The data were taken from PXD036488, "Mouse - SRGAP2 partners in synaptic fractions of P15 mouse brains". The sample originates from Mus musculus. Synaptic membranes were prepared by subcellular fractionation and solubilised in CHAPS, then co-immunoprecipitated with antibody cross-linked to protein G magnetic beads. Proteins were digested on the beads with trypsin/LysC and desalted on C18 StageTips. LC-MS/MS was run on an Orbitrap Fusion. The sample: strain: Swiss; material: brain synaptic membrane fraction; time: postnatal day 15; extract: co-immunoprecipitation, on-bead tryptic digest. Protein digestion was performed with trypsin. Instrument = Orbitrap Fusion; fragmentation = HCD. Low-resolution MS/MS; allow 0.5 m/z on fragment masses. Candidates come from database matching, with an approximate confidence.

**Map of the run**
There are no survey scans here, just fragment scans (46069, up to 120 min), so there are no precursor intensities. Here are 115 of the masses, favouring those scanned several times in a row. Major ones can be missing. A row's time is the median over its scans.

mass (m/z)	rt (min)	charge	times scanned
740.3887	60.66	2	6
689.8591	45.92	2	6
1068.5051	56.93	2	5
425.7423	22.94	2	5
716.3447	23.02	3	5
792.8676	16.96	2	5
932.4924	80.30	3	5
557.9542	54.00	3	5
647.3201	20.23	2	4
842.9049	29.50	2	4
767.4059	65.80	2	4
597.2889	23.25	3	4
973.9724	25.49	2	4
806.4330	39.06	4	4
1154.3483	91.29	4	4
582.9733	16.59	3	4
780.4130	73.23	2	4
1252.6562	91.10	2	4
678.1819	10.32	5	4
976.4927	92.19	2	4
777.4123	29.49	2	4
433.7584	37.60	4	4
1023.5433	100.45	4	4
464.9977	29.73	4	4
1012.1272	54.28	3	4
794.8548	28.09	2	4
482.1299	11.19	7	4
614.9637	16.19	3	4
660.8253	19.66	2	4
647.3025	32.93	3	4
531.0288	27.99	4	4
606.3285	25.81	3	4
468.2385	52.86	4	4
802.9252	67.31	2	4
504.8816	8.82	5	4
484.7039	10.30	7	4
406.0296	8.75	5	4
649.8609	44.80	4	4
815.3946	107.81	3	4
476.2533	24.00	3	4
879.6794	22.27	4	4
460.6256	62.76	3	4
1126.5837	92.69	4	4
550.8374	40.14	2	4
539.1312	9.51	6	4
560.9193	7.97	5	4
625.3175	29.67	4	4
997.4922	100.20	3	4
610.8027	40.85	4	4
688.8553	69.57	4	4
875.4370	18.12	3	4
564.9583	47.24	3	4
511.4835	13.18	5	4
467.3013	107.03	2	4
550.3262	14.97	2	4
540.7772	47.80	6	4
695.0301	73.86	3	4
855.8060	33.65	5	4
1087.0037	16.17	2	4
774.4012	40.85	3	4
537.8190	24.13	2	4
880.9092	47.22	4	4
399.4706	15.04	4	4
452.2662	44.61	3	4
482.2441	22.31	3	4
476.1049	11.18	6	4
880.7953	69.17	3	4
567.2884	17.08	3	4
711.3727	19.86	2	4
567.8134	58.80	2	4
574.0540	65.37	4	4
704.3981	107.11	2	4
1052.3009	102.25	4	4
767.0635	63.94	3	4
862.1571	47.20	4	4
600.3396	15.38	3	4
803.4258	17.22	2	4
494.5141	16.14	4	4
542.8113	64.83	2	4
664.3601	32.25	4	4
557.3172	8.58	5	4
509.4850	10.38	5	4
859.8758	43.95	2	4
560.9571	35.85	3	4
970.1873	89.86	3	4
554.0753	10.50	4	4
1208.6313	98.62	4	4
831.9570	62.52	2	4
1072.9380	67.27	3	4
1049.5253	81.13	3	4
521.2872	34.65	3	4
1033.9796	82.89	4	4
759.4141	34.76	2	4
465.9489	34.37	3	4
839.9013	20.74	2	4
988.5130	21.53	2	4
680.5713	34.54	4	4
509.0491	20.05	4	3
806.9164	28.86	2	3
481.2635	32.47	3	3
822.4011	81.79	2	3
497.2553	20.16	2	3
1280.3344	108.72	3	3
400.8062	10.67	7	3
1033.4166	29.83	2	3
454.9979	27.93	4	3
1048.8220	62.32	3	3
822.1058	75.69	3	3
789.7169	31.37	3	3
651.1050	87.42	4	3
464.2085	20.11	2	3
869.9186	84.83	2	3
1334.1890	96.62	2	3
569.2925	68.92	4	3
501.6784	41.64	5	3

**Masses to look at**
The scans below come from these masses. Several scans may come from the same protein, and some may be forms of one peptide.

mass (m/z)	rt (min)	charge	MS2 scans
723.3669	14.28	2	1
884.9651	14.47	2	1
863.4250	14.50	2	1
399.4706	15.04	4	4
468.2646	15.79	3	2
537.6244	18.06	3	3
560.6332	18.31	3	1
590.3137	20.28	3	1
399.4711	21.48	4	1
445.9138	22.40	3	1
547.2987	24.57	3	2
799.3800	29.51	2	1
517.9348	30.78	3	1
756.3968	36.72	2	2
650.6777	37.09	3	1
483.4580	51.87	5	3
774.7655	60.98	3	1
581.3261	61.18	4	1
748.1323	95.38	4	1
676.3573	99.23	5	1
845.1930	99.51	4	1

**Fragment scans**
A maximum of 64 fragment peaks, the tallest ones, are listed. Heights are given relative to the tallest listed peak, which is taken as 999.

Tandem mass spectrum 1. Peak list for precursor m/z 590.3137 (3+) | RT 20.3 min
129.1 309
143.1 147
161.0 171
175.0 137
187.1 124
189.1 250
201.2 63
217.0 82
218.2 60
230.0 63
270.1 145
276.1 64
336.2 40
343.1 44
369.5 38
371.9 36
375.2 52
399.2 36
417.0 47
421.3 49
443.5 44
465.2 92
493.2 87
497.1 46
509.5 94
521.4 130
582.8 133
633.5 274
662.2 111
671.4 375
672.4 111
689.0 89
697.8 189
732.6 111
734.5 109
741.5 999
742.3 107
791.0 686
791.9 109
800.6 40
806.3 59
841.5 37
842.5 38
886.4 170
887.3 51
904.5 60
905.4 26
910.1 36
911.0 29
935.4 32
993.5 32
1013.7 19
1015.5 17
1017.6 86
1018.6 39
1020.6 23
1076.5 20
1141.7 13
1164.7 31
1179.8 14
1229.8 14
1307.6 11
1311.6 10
Potential peptides:
1. STVSETFMSKPSIAKR: 99%
Interpreted peaks:
  161.0 a_2
  175.0 y_1
  189.1 b_2
  270.1 b_3-H2O
  336.2 y_6^2
  375.2 b_4
  509.5 y_9^2
  582.8 y_10^2
  633.5 y_11^2
  671.4 y_6
  672.4 y_6 iso1
  689.0 y_12-H2O^2
  697.8 y_12^2
  732.6 y_13-H2O^2
  741.5 y_13^2
  791.0 y_14^2
  841.5 y_15^2
  886.4 y_8
  887.3 y_8 iso1
  1017.6 y_9
  1018.6 y_9 iso1
  1164.7 y_10

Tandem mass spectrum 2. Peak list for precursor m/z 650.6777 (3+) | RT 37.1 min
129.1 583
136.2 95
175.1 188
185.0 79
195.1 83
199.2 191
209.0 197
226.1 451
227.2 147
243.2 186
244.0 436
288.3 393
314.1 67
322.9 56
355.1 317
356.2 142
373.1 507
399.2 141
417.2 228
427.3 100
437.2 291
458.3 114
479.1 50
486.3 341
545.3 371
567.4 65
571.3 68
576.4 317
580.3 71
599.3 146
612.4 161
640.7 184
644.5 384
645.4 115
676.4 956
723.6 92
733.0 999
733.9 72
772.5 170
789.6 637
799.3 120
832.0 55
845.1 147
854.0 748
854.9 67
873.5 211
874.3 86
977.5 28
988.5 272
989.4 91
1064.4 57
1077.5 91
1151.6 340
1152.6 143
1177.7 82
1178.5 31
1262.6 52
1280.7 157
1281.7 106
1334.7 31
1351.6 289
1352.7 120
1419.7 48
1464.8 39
Potential peptides:
1. DKEIIAEYDTQVKEIR: 99%
Interpreted peaks:
  136.2 imm(Y)
  175.1 y_1
  209.0 y_3^2
  226.1 b_2-H2O
  244.0 b_2
  288.3 y_2
  322.9 y_5^2
  355.1 b_3-H2O
  373.1 b_3
  399.2 y_3-H2O
  417.2 y_3
  437.2 y_7^2
  458.3 a_4
  486.3 b_4
  545.3 y_4
  567.4 y_9-H2O^2
  571.3 a_5
  576.4 y_9^2
  599.3 b_5
  612.4 y_15^3
  640.7 y_10^2
  644.5 y_5
  645.4 y_5 iso1
  676.4 y_11^2
  733.0 y_12^2
  772.5 y_6
  789.6 y_13^2
  799.3 b_7
  832.0 b_14^2
  845.1 y_14-H2O^2
  854.0 y_14^2
  873.5 y_7
  874.3 y_7 iso1
  988.5 y_8
  989.4 y_8 iso1
  1077.5 b_9
  1151.6 y_9
  1152.6 y_9 iso1
  1262.6 y_10-H2O
  1280.7 y_10
  1281.7 y_10 iso1
  1351.6 y_11
  1352.7 y_11 iso1
  1464.8 y_12

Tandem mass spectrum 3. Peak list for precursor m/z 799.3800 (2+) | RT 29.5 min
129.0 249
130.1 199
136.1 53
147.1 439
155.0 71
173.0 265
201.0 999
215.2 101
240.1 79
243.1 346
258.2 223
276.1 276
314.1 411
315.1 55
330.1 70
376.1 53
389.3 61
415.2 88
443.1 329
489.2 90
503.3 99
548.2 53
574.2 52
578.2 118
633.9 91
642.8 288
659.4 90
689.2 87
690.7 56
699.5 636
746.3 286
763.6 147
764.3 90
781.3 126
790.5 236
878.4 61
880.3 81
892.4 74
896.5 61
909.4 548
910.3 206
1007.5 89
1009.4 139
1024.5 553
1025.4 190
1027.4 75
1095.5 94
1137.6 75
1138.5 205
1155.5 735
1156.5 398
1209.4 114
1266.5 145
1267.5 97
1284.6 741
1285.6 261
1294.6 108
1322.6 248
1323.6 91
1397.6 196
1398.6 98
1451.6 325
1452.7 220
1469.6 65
Potential peptides:
1. AEIEMDYSRNLEK: 99%
Interpreted peaks:
  129.0 y_1-H2O
  136.1 imm(Y)
  147.1 y_1
  173.0 a_2
  201.0 b_2
  258.2 y_2-H2O
  276.1 y_2
  314.1 b_3
  389.3 y_3
  415.2 a_4
  443.1 b_4
  503.3 y_4
  548.2 b_9^2
  574.2 b_5
  578.2 y_9^2
  633.9 y_10-H2O^2
  642.8 y_10^2
  659.4 y_5
  689.2 b_6
  699.5 y_11^2
  746.3 y_6
  764.3 y_12^2
  790.5 precursor-H2O^2
  892.4 y_7-NH3
  909.4 y_7
  910.3 y_7 iso1
  1007.5 y_8-NH3
  1024.5 y_8
  1025.4 y_8 iso1
  1095.5 b_9
  1137.6 y_9-H2O
  1138.5 y_9-NH3
  1155.5 y_9
  1156.5 y_9 iso1
  1209.4 b_10
  1266.5 y_10-H2O
  1284.6 y_10
  1285.6 y_10 iso1
  1294.6 a_11
  1322.6 b_11
  1323.6 b_11 iso1
  1397.6 y_11
  1398.6 y_11 iso1
  1451.6 b_12
  1452.7 b_12 iso1

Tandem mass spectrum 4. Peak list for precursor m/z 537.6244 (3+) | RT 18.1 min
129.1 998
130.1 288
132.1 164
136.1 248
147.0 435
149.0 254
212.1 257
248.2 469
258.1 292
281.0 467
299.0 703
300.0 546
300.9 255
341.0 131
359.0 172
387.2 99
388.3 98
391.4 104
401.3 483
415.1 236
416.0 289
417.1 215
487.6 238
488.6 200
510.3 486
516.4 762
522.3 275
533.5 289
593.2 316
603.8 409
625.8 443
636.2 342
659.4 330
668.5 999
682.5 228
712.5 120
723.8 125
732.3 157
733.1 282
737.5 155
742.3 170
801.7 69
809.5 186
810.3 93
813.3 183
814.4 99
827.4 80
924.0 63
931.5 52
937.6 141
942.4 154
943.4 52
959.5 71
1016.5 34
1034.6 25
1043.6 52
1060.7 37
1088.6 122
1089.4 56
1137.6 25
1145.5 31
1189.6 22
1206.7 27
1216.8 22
Potential peptides:
1. M[Oxidation]KEYLEGRNLITK: 99%
Interpreted peaks:
  129.1 y_1-H2O
  136.1 imm(Y)
  147.0 y_1
  248.2 y_2
  258.1 b_2-H2O
  341.0 b_5^2
  387.2 b_3-H2O
  401.3 y_7^2
  522.3 y_9^2
  603.8 y_10^2
  625.8 b_10^2
  668.5 y_11^2
  682.5 b_11^2
  732.3 y_12^2
  733.1 b_12^2
  801.7 y_7
  1043.6 y_9
  1137.6 b_9
  1189.6 y_10-NH3
  1206.7 y_10

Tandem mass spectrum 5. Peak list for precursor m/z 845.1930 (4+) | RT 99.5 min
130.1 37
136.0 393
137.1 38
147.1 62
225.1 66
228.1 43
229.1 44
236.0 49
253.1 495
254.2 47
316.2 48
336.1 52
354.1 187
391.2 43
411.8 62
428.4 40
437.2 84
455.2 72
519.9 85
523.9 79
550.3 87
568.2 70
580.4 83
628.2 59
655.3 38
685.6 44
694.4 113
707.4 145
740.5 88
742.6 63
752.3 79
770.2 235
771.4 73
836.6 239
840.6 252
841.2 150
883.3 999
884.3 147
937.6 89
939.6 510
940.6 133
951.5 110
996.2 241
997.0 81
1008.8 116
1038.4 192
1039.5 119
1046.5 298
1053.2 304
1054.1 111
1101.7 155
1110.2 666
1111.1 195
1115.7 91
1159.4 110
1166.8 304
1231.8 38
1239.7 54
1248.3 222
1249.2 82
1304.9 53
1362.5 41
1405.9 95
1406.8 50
Potential peptides:
1. DHTTLSDIYLNNIIPRFVQVSEDSGRLFK: 99%
Interpreted peaks:
  130.1 y_1-NH3
  136.0 imm(Y)
  147.1 y_1
  225.1 a_2
  228.1 b_4^2
  236.0 b_2-NH3
  253.1 b_2
  336.1 b_3-H2O
  354.1 b_3
  411.8 y_7^2
  437.2 b_4-H2O
  455.2 b_4
  519.9 y_9^2
  523.9 b_9^2
  550.3 b_5-H2O
  568.2 b_5
  580.4 b_10^2
  655.3 b_6
  694.4 b_12^2
  707.4 y_6
  740.5 y_19^3
  752.3 b_7-H2O
  770.2 b_7
  771.4 b_7 iso1
  883.3 y_15^2 or b_8
  937.6 y_24^3
  939.6 y_16^2
  951.5 y_8
  996.2 y_17^2
  1038.4 y_9
  1039.5 y_9 iso1
  1046.5 b_9
  1053.2 y_18^2
  1110.2 y_19^2
  1159.4 b_10
  1166.8 y_20^2
  1248.3 y_21^2
  1304.9 y_22^2
  1362.5 y_23^2
  1405.9 y_24^2

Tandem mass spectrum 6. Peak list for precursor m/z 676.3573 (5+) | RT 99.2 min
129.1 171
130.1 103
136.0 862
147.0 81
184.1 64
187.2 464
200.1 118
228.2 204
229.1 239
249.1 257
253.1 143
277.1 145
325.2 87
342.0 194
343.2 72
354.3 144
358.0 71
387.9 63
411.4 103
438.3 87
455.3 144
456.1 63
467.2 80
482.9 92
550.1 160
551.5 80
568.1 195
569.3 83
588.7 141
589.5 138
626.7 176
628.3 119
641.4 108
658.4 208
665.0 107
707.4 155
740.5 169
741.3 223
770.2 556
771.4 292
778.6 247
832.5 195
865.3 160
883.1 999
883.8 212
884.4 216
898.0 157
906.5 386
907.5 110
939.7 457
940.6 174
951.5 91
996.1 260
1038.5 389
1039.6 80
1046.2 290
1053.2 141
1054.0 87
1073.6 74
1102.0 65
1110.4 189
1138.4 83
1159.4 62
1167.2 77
The same neutral mass as scan 5, in a different charge state and at about the same time. Shared peaks include scan 5's y_6, y_8, y_9, y_16^2, y_17^2, y_18^2, y_19^2 and y_19^3.
Potential peptides:
1. DHTTLSDIYLNNIIPRFVQVSEDSGRLFK: 99%
Interpreted peaks:
  136.0 imm(Y)
  147.0 y_1
  228.2 b_4^2
  253.1 b_2
  277.1 y_2-NH3
  354.3 y_6^2
  550.1 b_5-H2O
  568.1 b_5
  626.7 y_16^3
  707.4 y_6
  740.5 y_19^3
  770.2 b_7
  771.4 b_7 iso1
  832.5 y_21^3
  865.3 b_8-H2O
  883.1 y_15^2 or b_8
  939.7 y_16^2
  951.5 y_8
  996.1 y_17^2
  1038.5 y_9
  1039.6 y_9 iso1
  1046.2 b_9
  1053.2 y_18^2
  1110.4 y_19^2
  1159.4 b_10

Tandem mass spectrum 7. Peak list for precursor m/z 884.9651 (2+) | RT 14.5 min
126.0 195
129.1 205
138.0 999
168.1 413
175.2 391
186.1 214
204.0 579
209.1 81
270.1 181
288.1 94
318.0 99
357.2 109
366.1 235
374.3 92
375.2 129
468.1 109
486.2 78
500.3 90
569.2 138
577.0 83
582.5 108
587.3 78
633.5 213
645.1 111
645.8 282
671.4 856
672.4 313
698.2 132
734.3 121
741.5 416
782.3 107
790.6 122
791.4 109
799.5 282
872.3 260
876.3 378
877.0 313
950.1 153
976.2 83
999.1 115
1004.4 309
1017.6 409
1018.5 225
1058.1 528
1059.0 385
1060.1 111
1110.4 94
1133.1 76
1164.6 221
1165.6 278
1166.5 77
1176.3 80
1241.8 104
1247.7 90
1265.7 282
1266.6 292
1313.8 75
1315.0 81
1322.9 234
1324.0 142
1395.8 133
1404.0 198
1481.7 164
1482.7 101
The same neutral mass as scan 1, in a different charge state, but 6 min earlier. Recurring here: scan 1's b_4, y_1, y_6, y_9, y_10, y_11^2 and y_13^2.
Potential peptides:
1. STVSETFMSKPSIAKR: 99%
Interpreted peaks:
  175.2 y_1
  270.1 b_3-H2O
  288.1 b_3
  357.2 b_4-H2O or y_3-NH3
  374.3 y_3
  375.2 b_4
  486.2 b_5-H2O
  500.3 y_9-H2O^2
  587.3 b_6-H2O
  633.5 y_11^2
  671.4 y_6
  672.4 y_6 iso1
  734.3 b_7-H2O
  741.5 y_13^2
  799.5 y_7
  876.3 precursor-H2O^2
  1017.6 y_9
  1018.5 y_9 iso1
  1164.6 y_10
  1247.7 y_11-H2O
  1265.7 y_11
  1395.8 b_13
  1481.7 y_13
  1482.7 y_13 iso1

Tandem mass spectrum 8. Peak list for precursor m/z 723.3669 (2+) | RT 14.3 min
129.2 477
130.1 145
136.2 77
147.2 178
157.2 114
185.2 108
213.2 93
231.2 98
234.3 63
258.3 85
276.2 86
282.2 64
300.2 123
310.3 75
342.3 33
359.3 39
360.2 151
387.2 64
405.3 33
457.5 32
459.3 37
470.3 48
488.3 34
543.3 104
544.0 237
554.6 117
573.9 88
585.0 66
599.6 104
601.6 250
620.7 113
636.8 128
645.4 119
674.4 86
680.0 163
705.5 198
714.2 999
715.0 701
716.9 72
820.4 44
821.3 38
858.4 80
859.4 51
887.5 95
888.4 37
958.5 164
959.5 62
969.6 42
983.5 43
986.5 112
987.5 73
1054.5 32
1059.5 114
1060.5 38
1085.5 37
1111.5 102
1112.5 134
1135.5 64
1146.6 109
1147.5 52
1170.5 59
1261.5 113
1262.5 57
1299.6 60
Potential peptides:
1. SPDSTANVRIEEK: 99%
Interpreted peaks:
  129.2 y_1-H2O
  147.2 y_1
  157.2 a_2
  185.2 b_2
  258.3 y_2-H2O
  276.2 y_2
  282.2 b_3-H2O
  300.2 b_3
  359.3 a_4
  405.3 y_3
  470.3 b_5-H2O
  488.3 b_5
  573.9 y_10^2
  674.4 y_5
  680.0 y_12^2
  714.2 precursor-H2O^2
  887.5 y_7
  888.4 y_7 iso1
  958.5 y_8
  959.5 y_8 iso1
  1059.5 y_9
  1060.5 y_9 iso1
  1146.6 y_10
  1147.5 y_10 iso1
  1170.5 b_11
  1261.5 y_11
  1262.5 y_11 iso1
  1299.6 b_12

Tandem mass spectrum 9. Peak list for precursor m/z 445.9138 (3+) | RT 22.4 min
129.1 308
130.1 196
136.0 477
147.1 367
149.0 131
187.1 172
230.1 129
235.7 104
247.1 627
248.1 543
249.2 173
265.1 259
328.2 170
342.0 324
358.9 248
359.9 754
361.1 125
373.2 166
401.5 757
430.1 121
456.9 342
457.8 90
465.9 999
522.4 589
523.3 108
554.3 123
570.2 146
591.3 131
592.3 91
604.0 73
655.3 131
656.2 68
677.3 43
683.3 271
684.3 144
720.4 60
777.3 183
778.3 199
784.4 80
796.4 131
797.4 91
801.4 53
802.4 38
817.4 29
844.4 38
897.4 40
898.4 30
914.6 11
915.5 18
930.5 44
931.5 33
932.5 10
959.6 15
Compared with scan 4, this peptide measures about 275.13 Da lighter. Recurring here: that scan's y_1, y_7, y_7^2, y_9^2 and y_10^2.
Potential peptides:
1. EYLEGRNLITK: 99%
Interpreted peaks:
  129.1 y_1-H2O
  136.0 imm(Y)
  147.1 y_1
  230.1 y_2-H2O
  265.1 a_2
  373.2 y_6^2
  401.5 y_7^2
  456.9 y_8-H2O^2
  465.9 y_8^2
  522.4 y_9^2
  604.0 y_10^2
  801.4 y_7
  844.4 b_7-H2O
  930.5 y_8
  931.5 y_8 iso1

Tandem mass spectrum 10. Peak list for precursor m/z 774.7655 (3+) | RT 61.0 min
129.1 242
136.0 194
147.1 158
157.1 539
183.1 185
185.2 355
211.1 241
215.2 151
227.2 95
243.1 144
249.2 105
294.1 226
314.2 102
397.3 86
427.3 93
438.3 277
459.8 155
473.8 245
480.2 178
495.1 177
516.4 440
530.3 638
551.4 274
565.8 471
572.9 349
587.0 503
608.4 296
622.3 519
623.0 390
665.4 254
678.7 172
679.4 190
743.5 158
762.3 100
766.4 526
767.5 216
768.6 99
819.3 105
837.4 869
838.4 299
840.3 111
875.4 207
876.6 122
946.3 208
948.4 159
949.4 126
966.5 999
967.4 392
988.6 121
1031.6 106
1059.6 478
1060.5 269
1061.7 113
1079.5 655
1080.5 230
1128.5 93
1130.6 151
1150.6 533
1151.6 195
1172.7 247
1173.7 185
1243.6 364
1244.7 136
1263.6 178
Potential peptides:
1. AIKARNEYLLALEATNASVFK: 99%
Interpreted peaks:
  129.1 y_1-H2O
  136.0 imm(Y)
  147.1 y_1
  157.1 a_2 or b_3^2
  185.2 b_2
  294.1 y_2
  473.8 b_8^2
  480.2 y_4
  530.3 b_9^2
  551.4 y_5
  587.0 b_10^2
  622.3 b_11^2
  665.4 y_6
  679.4 b_12^2
  743.5 b_13^2
  766.4 y_7
  767.5 y_7 iso1
  837.4 y_8
  838.4 y_8 iso1
  966.5 y_9
  967.4 y_9 iso1
  1031.6 a_9
  1059.6 b_9
  1060.5 b_9 iso1
  1079.5 y_10
  1080.5 y_10 iso1
  1150.6 y_11
  1151.6 y_11 iso1
  1172.7 b_10
  1173.7 b_10 iso1
  1243.6 b_11
  1244.7 b_11 iso1
  1263.6 y_12

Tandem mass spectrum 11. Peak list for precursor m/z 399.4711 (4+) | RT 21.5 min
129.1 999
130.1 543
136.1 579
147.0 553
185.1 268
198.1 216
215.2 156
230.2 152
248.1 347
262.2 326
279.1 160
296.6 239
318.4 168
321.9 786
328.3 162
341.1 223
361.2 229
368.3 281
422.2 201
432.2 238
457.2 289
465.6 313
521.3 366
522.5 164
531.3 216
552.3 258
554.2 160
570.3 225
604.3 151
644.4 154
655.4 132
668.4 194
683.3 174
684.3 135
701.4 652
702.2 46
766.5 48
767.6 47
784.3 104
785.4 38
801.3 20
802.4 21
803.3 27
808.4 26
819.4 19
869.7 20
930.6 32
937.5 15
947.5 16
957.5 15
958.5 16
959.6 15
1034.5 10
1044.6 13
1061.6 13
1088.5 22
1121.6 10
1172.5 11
Against scan 4, the neutral mass is about 16.00 Da lighter. Shared peaks include that scan's y_1, y_2, y_10^2 and y_11^2. Shifted by that mass: that scan's b_9 to 1121.6.
Potential peptides:
1. MKEYLEGRNLITK: 99%
Interpreted peaks:
  129.1 y_1-H2O
  136.1 imm(Y)
  147.0 y_1
  230.2 y_2-H2O
  248.1 y_2
  361.2 y_3
  465.6 y_8^2
  552.3 b_4
  570.3 y_5-H2O
  604.3 y_10^2
  668.4 y_11^2
  930.6 y_8
  1121.6 b_9

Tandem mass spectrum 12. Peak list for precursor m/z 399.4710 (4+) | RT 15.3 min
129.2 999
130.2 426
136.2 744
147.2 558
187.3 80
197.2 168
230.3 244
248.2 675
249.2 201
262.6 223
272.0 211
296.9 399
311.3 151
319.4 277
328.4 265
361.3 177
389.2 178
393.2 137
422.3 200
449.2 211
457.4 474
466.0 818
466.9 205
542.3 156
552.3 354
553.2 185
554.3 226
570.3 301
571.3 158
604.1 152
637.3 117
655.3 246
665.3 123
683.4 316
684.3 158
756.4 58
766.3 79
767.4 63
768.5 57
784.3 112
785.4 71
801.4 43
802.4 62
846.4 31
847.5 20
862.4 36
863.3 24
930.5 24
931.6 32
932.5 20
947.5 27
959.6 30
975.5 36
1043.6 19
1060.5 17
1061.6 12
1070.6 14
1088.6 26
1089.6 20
The same precursor as scan 11, but 6 min earlier. Recurring here: scan 11's b_4, y_1, y_2, y_3, y_8, y_8^2 and y_10^2.
Potential peptides:
1. MKEYLEGRNLITK: 99%
Interpreted peaks:
  129.2 y_1-H2O
  136.2 imm(Y)
  147.2 y_1
  248.2 y_2
  361.3 y_3
  389.2 b_3
  466.0 y_8^2
  552.3 b_4
  604.1 y_10^2
  637.3 a_5
  665.3 b_5
  801.4 y_7
  930.5 y_8
  1043.6 y_9

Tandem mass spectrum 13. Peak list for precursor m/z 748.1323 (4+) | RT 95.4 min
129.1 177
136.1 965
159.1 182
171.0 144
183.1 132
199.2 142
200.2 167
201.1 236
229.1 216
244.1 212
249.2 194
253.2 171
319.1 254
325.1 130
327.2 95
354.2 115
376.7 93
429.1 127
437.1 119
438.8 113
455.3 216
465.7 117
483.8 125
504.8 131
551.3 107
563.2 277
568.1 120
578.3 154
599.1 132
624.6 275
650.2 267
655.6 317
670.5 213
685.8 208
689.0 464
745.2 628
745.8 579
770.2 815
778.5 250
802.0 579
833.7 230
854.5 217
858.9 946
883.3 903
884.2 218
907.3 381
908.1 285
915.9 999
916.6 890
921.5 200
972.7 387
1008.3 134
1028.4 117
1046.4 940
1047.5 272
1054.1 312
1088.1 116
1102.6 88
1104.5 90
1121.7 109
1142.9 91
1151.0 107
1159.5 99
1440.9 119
Against scan 5, this peptide measures about 388.24 Da lighter. Recurring here: that scan's b_2, b_3, b_5, b_7, b_9 and b_10. Moved by the same mass, divided by the ion's charge: that scan's y_6 to 319.1 (y_3 here), y_8 to 563.2 (y_5 here), y_9 to 650.2 (y_6 here), y_16^2 to 745.2 (y_13^2 here), y_17^2 to 802.0 (y_14^2 here).
Potential peptides:
1. DHTTLSDIYLNNIIPRFVQVSEDSGR: 99%
Interpreted peaks:
  136.1 imm(Y)
  253.2 b_2
  319.1 y_3
  354.2 b_3
  437.1 b_4-H2O
  563.2 y_5
  568.1 b_5
  650.2 y_6
  689.0 y_12^2
  745.2 y_13^2
  770.2 b_7
  802.0 y_14^2
  858.9 y_15^2
  883.3 b_8
  884.2 b_8 iso1
  915.9 y_16^2
  972.7 y_17^2
  1028.4 b_9-H2O
  1046.4 b_9
  1047.5 b_9 iso1
  1054.1 y_18^2
  1159.5 b_10

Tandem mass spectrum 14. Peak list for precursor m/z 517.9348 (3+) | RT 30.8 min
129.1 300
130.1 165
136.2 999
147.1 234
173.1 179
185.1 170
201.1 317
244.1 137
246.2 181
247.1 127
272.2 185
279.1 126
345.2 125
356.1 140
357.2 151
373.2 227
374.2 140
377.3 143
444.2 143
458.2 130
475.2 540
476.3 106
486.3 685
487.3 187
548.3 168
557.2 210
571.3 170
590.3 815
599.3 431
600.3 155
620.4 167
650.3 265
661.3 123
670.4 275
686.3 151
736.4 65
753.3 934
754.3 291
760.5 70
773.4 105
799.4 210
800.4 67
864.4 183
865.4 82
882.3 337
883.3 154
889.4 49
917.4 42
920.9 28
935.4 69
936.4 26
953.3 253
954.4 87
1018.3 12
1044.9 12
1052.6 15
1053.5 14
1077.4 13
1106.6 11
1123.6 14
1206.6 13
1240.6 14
Relative to scan 2, this peptide measures about 398.23 Da lighter. Recurring here: scan 2's b_2, b_3, b_4, b_5 and b_7. Shifted by that mass: that scan's y_4 to 147.1 (y_1 here), y_5 to 246.2 (y_2 here), y_6 to 374.2 (y_3 here), y_7 to 475.2 (y_4 here), y_8 to 590.3 (y_5 here).
Potential peptides:
1. DKEIIAEYDTQVK: 98%
Interpreted peaks:
  129.1 y_1-H2O
  136.2 imm(Y)
  147.1 y_1
  244.1 b_2
  246.2 y_2
  345.2 a_3
  356.1 b_3-NH3 or y_3-H2O
  357.2 y_3-NH3
  373.2 b_3
  374.2 y_3
  377.3 y_6^2
  458.2 y_4-NH3 or a_4
  475.2 y_4
  476.3 y_4 iso1
  486.3 b_4
  487.3 b_4 iso1
  571.3 a_5
  590.3 y_5
  599.3 b_5
  600.3 b_5 iso1
  670.4 b_6
  736.4 y_6-NH3
  753.3 y_6
  754.3 y_6 iso1
  799.4 b_7
  800.4 b_7 iso1
  864.4 y_7-H2O
  865.4 y_7-H2O iso1
  882.3 y_7
  883.3 y_7 iso1
  935.4 y_8-H2O
  953.3 y_8
  954.4 y_8 iso1

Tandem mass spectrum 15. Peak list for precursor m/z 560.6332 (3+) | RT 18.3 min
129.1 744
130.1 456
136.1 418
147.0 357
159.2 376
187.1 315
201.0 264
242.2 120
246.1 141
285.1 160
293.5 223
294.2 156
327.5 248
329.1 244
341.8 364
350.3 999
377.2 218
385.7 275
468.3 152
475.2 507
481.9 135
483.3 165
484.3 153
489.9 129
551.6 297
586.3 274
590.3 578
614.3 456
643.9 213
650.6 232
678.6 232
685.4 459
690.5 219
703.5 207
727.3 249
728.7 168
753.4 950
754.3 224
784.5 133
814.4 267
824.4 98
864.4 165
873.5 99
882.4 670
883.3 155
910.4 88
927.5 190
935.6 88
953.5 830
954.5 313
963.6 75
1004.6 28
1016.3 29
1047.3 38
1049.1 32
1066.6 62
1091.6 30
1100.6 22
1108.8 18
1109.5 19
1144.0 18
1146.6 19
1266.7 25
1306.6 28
Against scan 14, this peptide measures about 128.10 Da heavier. Recurring here: that scan's y_1, y_2, y_4, y_5, y_6, y_6^2, y_7 and y_8. Shifted by that mass: that scan's b_4 to 614.3 (b_5 here), b_5 to 727.3 (b_6 here), b_7 to 927.5 (b_8 here).
Potential peptides:
1. KDKEIIAEYDTQVK: 98%
Interpreted peaks:
  129.1 y_1-H2O
  136.1 imm(Y)
  147.0 y_1
  187.1 b_3^2
  246.1 y_2
  377.2 y_6^2
  468.3 y_8-H2O^2
  475.2 y_4
  483.3 b_4-H2O
  586.3 a_5
  590.3 y_5
  614.3 b_5
  727.3 b_6
  753.4 y_6
  754.3 y_6 iso1
  864.4 y_7-H2O
  882.4 y_7
  883.3 y_7 iso1
  910.4 b_8-NH3
  927.5 b_8
  953.5 y_8
  954.5 y_8 iso1
  1066.6 y_9
  1306.6 b_11

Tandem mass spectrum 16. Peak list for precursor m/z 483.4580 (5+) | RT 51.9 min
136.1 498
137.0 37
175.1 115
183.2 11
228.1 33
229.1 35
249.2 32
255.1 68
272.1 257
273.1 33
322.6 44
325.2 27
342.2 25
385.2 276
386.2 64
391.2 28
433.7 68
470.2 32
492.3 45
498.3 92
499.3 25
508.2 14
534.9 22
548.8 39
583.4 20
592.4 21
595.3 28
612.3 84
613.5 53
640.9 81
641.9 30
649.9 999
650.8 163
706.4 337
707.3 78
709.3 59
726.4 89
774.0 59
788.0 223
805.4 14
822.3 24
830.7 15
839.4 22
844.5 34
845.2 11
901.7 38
Potential peptides:
1. RESRDHTTLSDIYLNNIIPR: 99%
Interpreted peaks:
  136.1 imm(Y)
  175.1 y_1
  255.1 y_2-NH3
  272.1 y_2
  322.6 b_5^2
  385.2 y_3
  386.2 y_3 iso1
  391.2 b_6^2
  492.3 b_8^2
  498.3 y_4
  499.3 y_4 iso1
  548.8 b_9^2
  592.4 b_10^2
  612.3 y_5
  640.9 b_11-H2O^2
  649.9 b_11^2
  706.4 b_12^2
  726.4 y_6
  788.0 b_13^2
  839.4 y_7
  844.5 b_14^2
  901.7 b_15^2

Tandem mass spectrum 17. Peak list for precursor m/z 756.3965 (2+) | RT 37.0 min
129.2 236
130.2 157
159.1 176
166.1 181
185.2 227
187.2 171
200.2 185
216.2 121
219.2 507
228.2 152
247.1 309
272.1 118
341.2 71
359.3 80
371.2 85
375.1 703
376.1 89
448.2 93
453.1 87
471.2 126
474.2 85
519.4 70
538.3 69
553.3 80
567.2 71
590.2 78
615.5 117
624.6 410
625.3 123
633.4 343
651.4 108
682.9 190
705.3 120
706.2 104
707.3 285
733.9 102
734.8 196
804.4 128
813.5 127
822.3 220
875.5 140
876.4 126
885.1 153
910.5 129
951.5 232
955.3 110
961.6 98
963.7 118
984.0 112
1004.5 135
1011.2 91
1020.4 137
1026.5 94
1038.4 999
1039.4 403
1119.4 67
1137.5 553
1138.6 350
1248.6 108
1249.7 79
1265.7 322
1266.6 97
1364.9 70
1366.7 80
Relative to scan 5, the neutral mass is about 1865.96 Da lighter. The peaks in common include that scan's y_6, y_8 and y_9.
Potential peptides:
1. FVQVSEDSGRLFK: 99%
Interpreted peaks:
  219.2 a_2
  247.1 b_2
  375.1 b_3
  376.1 b_3 iso1
  474.2 b_4
  553.3 b_10^2
  633.4 y_11^2
  682.9 y_12^2
  707.3 y_6
  822.3 y_7
  951.5 y_8
  1038.4 y_9
  1039.4 y_9 iso1
  1119.4 y_10-H2O
  1137.5 y_10
  1138.6 y_10 iso1
  1248.6 y_11-NH3
  1249.7 y_11-NH3 iso1
  1265.7 y_11
  1266.6 y_11 iso1

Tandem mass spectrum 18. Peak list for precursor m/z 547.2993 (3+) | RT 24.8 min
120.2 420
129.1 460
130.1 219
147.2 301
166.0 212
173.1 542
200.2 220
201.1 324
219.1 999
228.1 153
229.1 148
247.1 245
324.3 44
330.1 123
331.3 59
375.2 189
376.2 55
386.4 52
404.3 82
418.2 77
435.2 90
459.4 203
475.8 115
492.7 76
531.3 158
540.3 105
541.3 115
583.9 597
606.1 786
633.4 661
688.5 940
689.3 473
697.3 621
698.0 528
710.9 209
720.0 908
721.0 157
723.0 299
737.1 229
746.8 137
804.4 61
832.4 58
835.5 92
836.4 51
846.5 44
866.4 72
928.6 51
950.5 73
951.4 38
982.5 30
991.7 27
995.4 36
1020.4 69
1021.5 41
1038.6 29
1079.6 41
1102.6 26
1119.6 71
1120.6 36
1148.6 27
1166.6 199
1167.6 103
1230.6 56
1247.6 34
Relative to scan 17, the neutral mass is about 128.10 Da heavier. Shared peaks include that scan's b_2 and b_3. Shifted by that mass, divided by the ion's charge: that scan's y_6 to 835.5 (y_7 here), y_7 to 950.5 (y_8 here), y_8 to 1079.6 (y_9 here), y_9 to 1166.6 (y_10 here), y_11^2 to 697.3 (y_12^2 here).
Potential peptides:
1. FVQVSEDSGRLFKK: 99%
Interpreted peaks:
  120.2 imm(F)
  129.1 y_1-H2O
  147.2 y_1
  219.1 a_2
  247.1 b_2
  375.2 b_3
  376.2 b_3 iso1
  404.3 y_3-H2O
  418.2 y_7^2
  531.3 y_9-H2O^2
  540.3 y_9^2
  541.3 precursor-H2O^3
  583.9 y_10^2
  633.4 y_11^2
  688.5 y_12-H2O^2
  697.3 y_12^2
  746.8 y_13^2
  835.5 y_7
  836.4 y_7 iso1
  950.5 y_8
  951.4 y_8 iso1
  1079.6 y_9
  1148.6 y_10-H2O
  1166.6 y_10
  1167.6 y_10 iso1
  1247.6 y_11-H2O

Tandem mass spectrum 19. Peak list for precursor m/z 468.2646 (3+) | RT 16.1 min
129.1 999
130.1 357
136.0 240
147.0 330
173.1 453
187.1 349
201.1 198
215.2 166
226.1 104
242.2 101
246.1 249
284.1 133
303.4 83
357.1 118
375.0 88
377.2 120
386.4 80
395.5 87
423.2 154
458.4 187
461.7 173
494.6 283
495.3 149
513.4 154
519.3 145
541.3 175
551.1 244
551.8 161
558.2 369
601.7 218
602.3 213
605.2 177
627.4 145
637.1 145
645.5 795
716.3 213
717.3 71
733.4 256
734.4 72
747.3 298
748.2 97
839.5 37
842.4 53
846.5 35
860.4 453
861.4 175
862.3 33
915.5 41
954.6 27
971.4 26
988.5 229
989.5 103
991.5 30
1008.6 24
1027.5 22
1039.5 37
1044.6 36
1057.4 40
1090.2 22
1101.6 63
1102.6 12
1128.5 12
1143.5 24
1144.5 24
Potential peptides:
1. LSTLKIENEEVK: 99%
Interpreted peaks:
  129.1 y_1-H2O
  147.0 y_1
  173.1 a_2
  201.1 b_2
  246.1 y_2
  284.1 b_3-H2O
  357.1 y_3-H2O
  375.0 y_3
  494.6 y_8^2
  551.1 y_9^2
  601.7 y_10^2
  645.5 y_11^2
  747.3 y_6
  748.2 y_6 iso1
  842.4 y_7-H2O
  860.4 y_7
  861.4 y_7 iso1
  971.4 y_8-NH3
  988.5 y_8
  989.5 y_8 iso1
  1101.6 y_9
  1102.6 y_9 iso1

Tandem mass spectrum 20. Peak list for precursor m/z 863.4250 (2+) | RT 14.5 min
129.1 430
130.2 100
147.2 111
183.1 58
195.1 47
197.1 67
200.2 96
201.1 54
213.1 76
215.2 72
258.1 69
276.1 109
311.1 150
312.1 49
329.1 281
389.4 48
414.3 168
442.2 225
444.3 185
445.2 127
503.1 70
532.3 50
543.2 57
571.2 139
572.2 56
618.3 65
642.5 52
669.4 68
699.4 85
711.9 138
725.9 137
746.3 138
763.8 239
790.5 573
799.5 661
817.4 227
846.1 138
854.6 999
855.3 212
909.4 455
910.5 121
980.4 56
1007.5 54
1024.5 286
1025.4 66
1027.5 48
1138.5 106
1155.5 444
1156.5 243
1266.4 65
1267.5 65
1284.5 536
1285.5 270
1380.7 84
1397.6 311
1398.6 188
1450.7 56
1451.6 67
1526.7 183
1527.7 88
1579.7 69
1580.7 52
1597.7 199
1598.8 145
Compared with scan 3, the neutral mass is about 128.09 Da heavier. Recurring here: that scan's y_6, y_7, y_8, y_9, y_10, y_11, y_11^2 and y_12^2. Moved by the same mass: that scan's b_2 to 329.1 (b_3 here), b_3 to 442.2 (b_4 here), b_4 to 571.2 (b_5 here), b_6 to 817.4 (b_7 here), b_11 to 1450.7 (b_12 here).
Potential peptides:
1. KAEIEMDYSRNLEK: 99%
Interpreted peaks:
  129.1 y_1-H2O
  147.2 y_1
  183.1 b_2-NH3
  200.2 b_2
  258.1 y_2-H2O
  276.1 y_2
  311.1 b_3-H2O
  329.1 b_3
  389.4 y_3
  414.3 a_4
  442.2 b_4
  503.1 y_4
  543.2 a_5
  571.2 b_5
  572.2 b_5 iso1
  669.4 b_11^2
  699.4 y_11^2
  725.9 b_12^2
  746.3 y_6
  763.8 y_12^2
  790.5 b_13^2 or y_13-H2O^2
  799.5 y_13^2
  817.4 b_7
  854.6 precursor-H2O^2
  855.3 precursor-NH3^2
  909.4 y_7
  910.5 y_7 iso1
  980.4 b_8
  1007.5 y_8-NH3
  1024.5 y_8
  1025.4 y_8 iso1
  1138.5 y_9-NH3
  1155.5 y_9
  1156.5 y_9 iso1
  1266.4 y_10-H2O
  1284.5 y_10
  1285.5 y_10 iso1
  1380.7 y_11-NH3
  1397.6 y_11
  1398.6 y_11 iso1
  1450.7 b_12
  1526.7 y_12
  1527.7 y_12 iso1
  1597.7 y_13
  1598.8 y_13 iso1

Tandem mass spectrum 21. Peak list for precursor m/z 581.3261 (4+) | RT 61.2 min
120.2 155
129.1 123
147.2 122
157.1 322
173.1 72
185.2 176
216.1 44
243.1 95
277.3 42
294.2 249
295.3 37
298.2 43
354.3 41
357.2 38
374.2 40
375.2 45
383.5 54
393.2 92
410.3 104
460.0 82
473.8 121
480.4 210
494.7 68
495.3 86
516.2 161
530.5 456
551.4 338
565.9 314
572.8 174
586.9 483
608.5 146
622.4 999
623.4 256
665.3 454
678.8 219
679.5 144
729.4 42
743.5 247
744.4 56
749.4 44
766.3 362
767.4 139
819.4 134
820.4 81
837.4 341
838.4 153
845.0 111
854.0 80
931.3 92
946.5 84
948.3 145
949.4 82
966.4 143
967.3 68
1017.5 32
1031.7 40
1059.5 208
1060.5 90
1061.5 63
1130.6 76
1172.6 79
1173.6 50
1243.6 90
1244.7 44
The same neutral mass as scan 10, in a different charge state and at about the same time. Recurring here: that scan's y_1, y_2, y_4, y_5, y_6, y_7, y_8 and y_9.
Potential peptides:
1. AIKARNEYLLALEATNASVFK: 99%
Interpreted peaks:
  120.2 imm(F)
  129.1 y_1-H2O
  147.2 y_1
  157.1 a_2
  185.2 b_2
  294.2 y_2
  375.2 y_3-H2O
  393.2 y_3
  473.8 b_8^2
  480.4 y_4
  530.5 b_9^2
  551.4 y_5
  586.9 b_10^2
  622.4 b_11^2
  665.3 y_6
  678.8 b_12^2
  743.5 b_13^2
  749.4 y_7-NH3
  766.3 y_7
  767.4 y_7 iso1
  819.4 y_8-H2O
  837.4 y_8
  838.4 y_8 iso1
  946.5 b_8
  948.3 y_9-H2O
  966.4 y_9
  967.3 y_9 iso1
  1059.5 b_9
  1060.5 b_9 iso1
  1172.6 b_10
  1173.6 b_10 iso1
  1243.6 b_11
  1244.7 b_11 iso1

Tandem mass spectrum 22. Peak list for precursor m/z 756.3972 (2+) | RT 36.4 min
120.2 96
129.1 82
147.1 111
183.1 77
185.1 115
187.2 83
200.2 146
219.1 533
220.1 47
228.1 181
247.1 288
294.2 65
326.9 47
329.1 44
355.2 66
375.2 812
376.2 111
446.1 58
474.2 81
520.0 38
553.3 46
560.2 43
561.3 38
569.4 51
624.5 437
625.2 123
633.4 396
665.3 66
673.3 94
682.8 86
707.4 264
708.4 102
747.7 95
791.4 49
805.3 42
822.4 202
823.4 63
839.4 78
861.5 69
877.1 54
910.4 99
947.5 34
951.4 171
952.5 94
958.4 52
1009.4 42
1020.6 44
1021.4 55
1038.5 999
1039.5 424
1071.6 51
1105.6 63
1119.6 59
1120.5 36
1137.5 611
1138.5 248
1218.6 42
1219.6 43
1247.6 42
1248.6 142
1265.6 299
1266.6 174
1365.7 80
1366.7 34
The same precursor as scan 17. The peaks in common include scan 17's y_6, y_7, y_8, y_9, y_10, y_11, y_11^2 and y_12^2.
Potential peptides:
1. FVQVSEDSGRLFK: 99%
Interpreted peaks:
  129.1 y_1-H2O
  147.1 y_1
  219.1 a_2
  247.1 b_2
  294.2 y_2
  375.2 b_3
  376.2 b_3 iso1
  474.2 b_4
  553.3 b_10^2
  560.2 y_10-H2O^2
  569.4 y_10^2
  624.5 y_11-H2O^2
  633.4 y_11^2
  673.3 b_6-NH3
  682.8 y_12^2
  707.4 y_6
  708.4 y_6 iso1
  805.3 b_7
  822.4 y_7
  823.4 y_7 iso1
  951.4 y_8
  952.5 y_8 iso1
  1020.6 y_9-H2O
  1021.4 y_9-NH3
  1038.5 y_9
  1039.5 y_9 iso1
  1105.6 b_10
  1119.6 y_10-H2O
  1137.5 y_10
  1138.5 y_10 iso1
  1218.6 b_11
  1247.6 y_11-H2O
  1248.6 y_11-NH3
  1265.6 y_11
  1266.6 y_11 iso1
  1365.7 b_12
  1366.7 b_12 iso1

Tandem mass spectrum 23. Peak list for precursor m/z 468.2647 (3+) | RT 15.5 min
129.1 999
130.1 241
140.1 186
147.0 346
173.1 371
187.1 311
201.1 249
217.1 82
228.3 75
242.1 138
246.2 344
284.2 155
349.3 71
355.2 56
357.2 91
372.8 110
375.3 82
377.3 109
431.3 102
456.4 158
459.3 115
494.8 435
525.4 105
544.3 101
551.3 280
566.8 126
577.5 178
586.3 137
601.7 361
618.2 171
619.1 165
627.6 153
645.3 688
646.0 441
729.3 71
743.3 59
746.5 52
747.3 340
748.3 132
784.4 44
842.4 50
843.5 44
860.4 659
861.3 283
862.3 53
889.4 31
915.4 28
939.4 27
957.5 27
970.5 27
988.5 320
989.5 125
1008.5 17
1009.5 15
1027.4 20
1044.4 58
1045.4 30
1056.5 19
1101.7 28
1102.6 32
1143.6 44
Same precursor as scan 19. The peaks in common include scan 19's y_6, y_7, y_8, y_8^2, y_9, y_9^2, y_10^2 and y_11^2.
Potential peptides:
1. LSTLKIENEEVK: 99%
Interpreted peaks:
  129.1 y_1-H2O
  147.0 y_1
  173.1 a_2
  201.1 b_2
  246.2 y_2
  284.2 b_3-H2O
  357.2 y_3-H2O
  375.3 y_3
  494.8 y_8^2
  551.3 y_9^2
  601.7 y_10^2
  618.2 y_5
  645.3 y_11^2
  729.3 y_6-H2O
  747.3 y_6
  748.3 y_6 iso1
  842.4 y_7-H2O
  860.4 y_7
  861.3 y_7 iso1
  970.5 y_8-H2O
  988.5 y_8
  989.5 y_8 iso1
  1101.7 y_9

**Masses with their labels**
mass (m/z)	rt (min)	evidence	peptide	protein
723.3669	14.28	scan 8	SPDSTANVRIEEK	Srgap2
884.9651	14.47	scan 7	STVSETFMSKPSIAKR	Srgap2
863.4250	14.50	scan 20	KAEIEMDYSRNLEK	Srgap2
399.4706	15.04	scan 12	MKEYLEGRNLITK	Srgap2
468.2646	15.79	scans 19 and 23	LSTLKIENEEVK	Srgap2
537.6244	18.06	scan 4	M[Oxidation]KEYLEGRNLITK	Srgap2
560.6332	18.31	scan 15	KDKEIIAEYDTQVK	Srgap2
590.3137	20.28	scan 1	STVSETFMSKPSIAKR	Srgap2
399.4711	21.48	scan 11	MKEYLEGRNLITK	Srgap2
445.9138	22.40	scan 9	EYLEGRNLITK	Srgap2
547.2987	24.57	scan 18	FVQVSEDSGRLFKK	Srgap2
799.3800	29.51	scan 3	AEIEMDYSRNLEK	Srgap2
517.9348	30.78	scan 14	DKEIIAEYDTQVK	Srgap2
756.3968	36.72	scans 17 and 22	FVQVSEDSGRLFK	Srgap2
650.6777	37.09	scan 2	DKEIIAEYDTQVKEIR	Srgap2
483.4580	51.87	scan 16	RESRDHTTLSDIYLNNIIPR	Srgap2
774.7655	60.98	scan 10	AIKARNEYLLALEATNASVFK	Srgap2
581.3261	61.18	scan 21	AIKARNEYLLALEATNASVFK	Srgap2
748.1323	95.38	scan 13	DHTTLSDIYLNNIIPRFVQVSEDSGR	Srgap2
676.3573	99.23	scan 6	DHTTLSDIYLNNIIPRFVQVSEDSGRLFK	Srgap2
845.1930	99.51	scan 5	DHTTLSDIYLNNIIPRFVQVSEDSGRLFK	Srgap2

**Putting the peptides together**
- Scans 1, 2, 3, 4, 5, 6, 7, 8, 9, 10, 11, 12, 13, 14, 15, 16, 17, 18, 19, 20, 21, 22 and 23: 16 peptides of SLIT-ROBO Rho GTPase-activating protein 2 (Srgap2, Q91Z67). These scans cover residues 9-25, 56-69, 108-141, 206-218, 246-266, 377-388, 424-439 and 454-466 of its 1071 residues.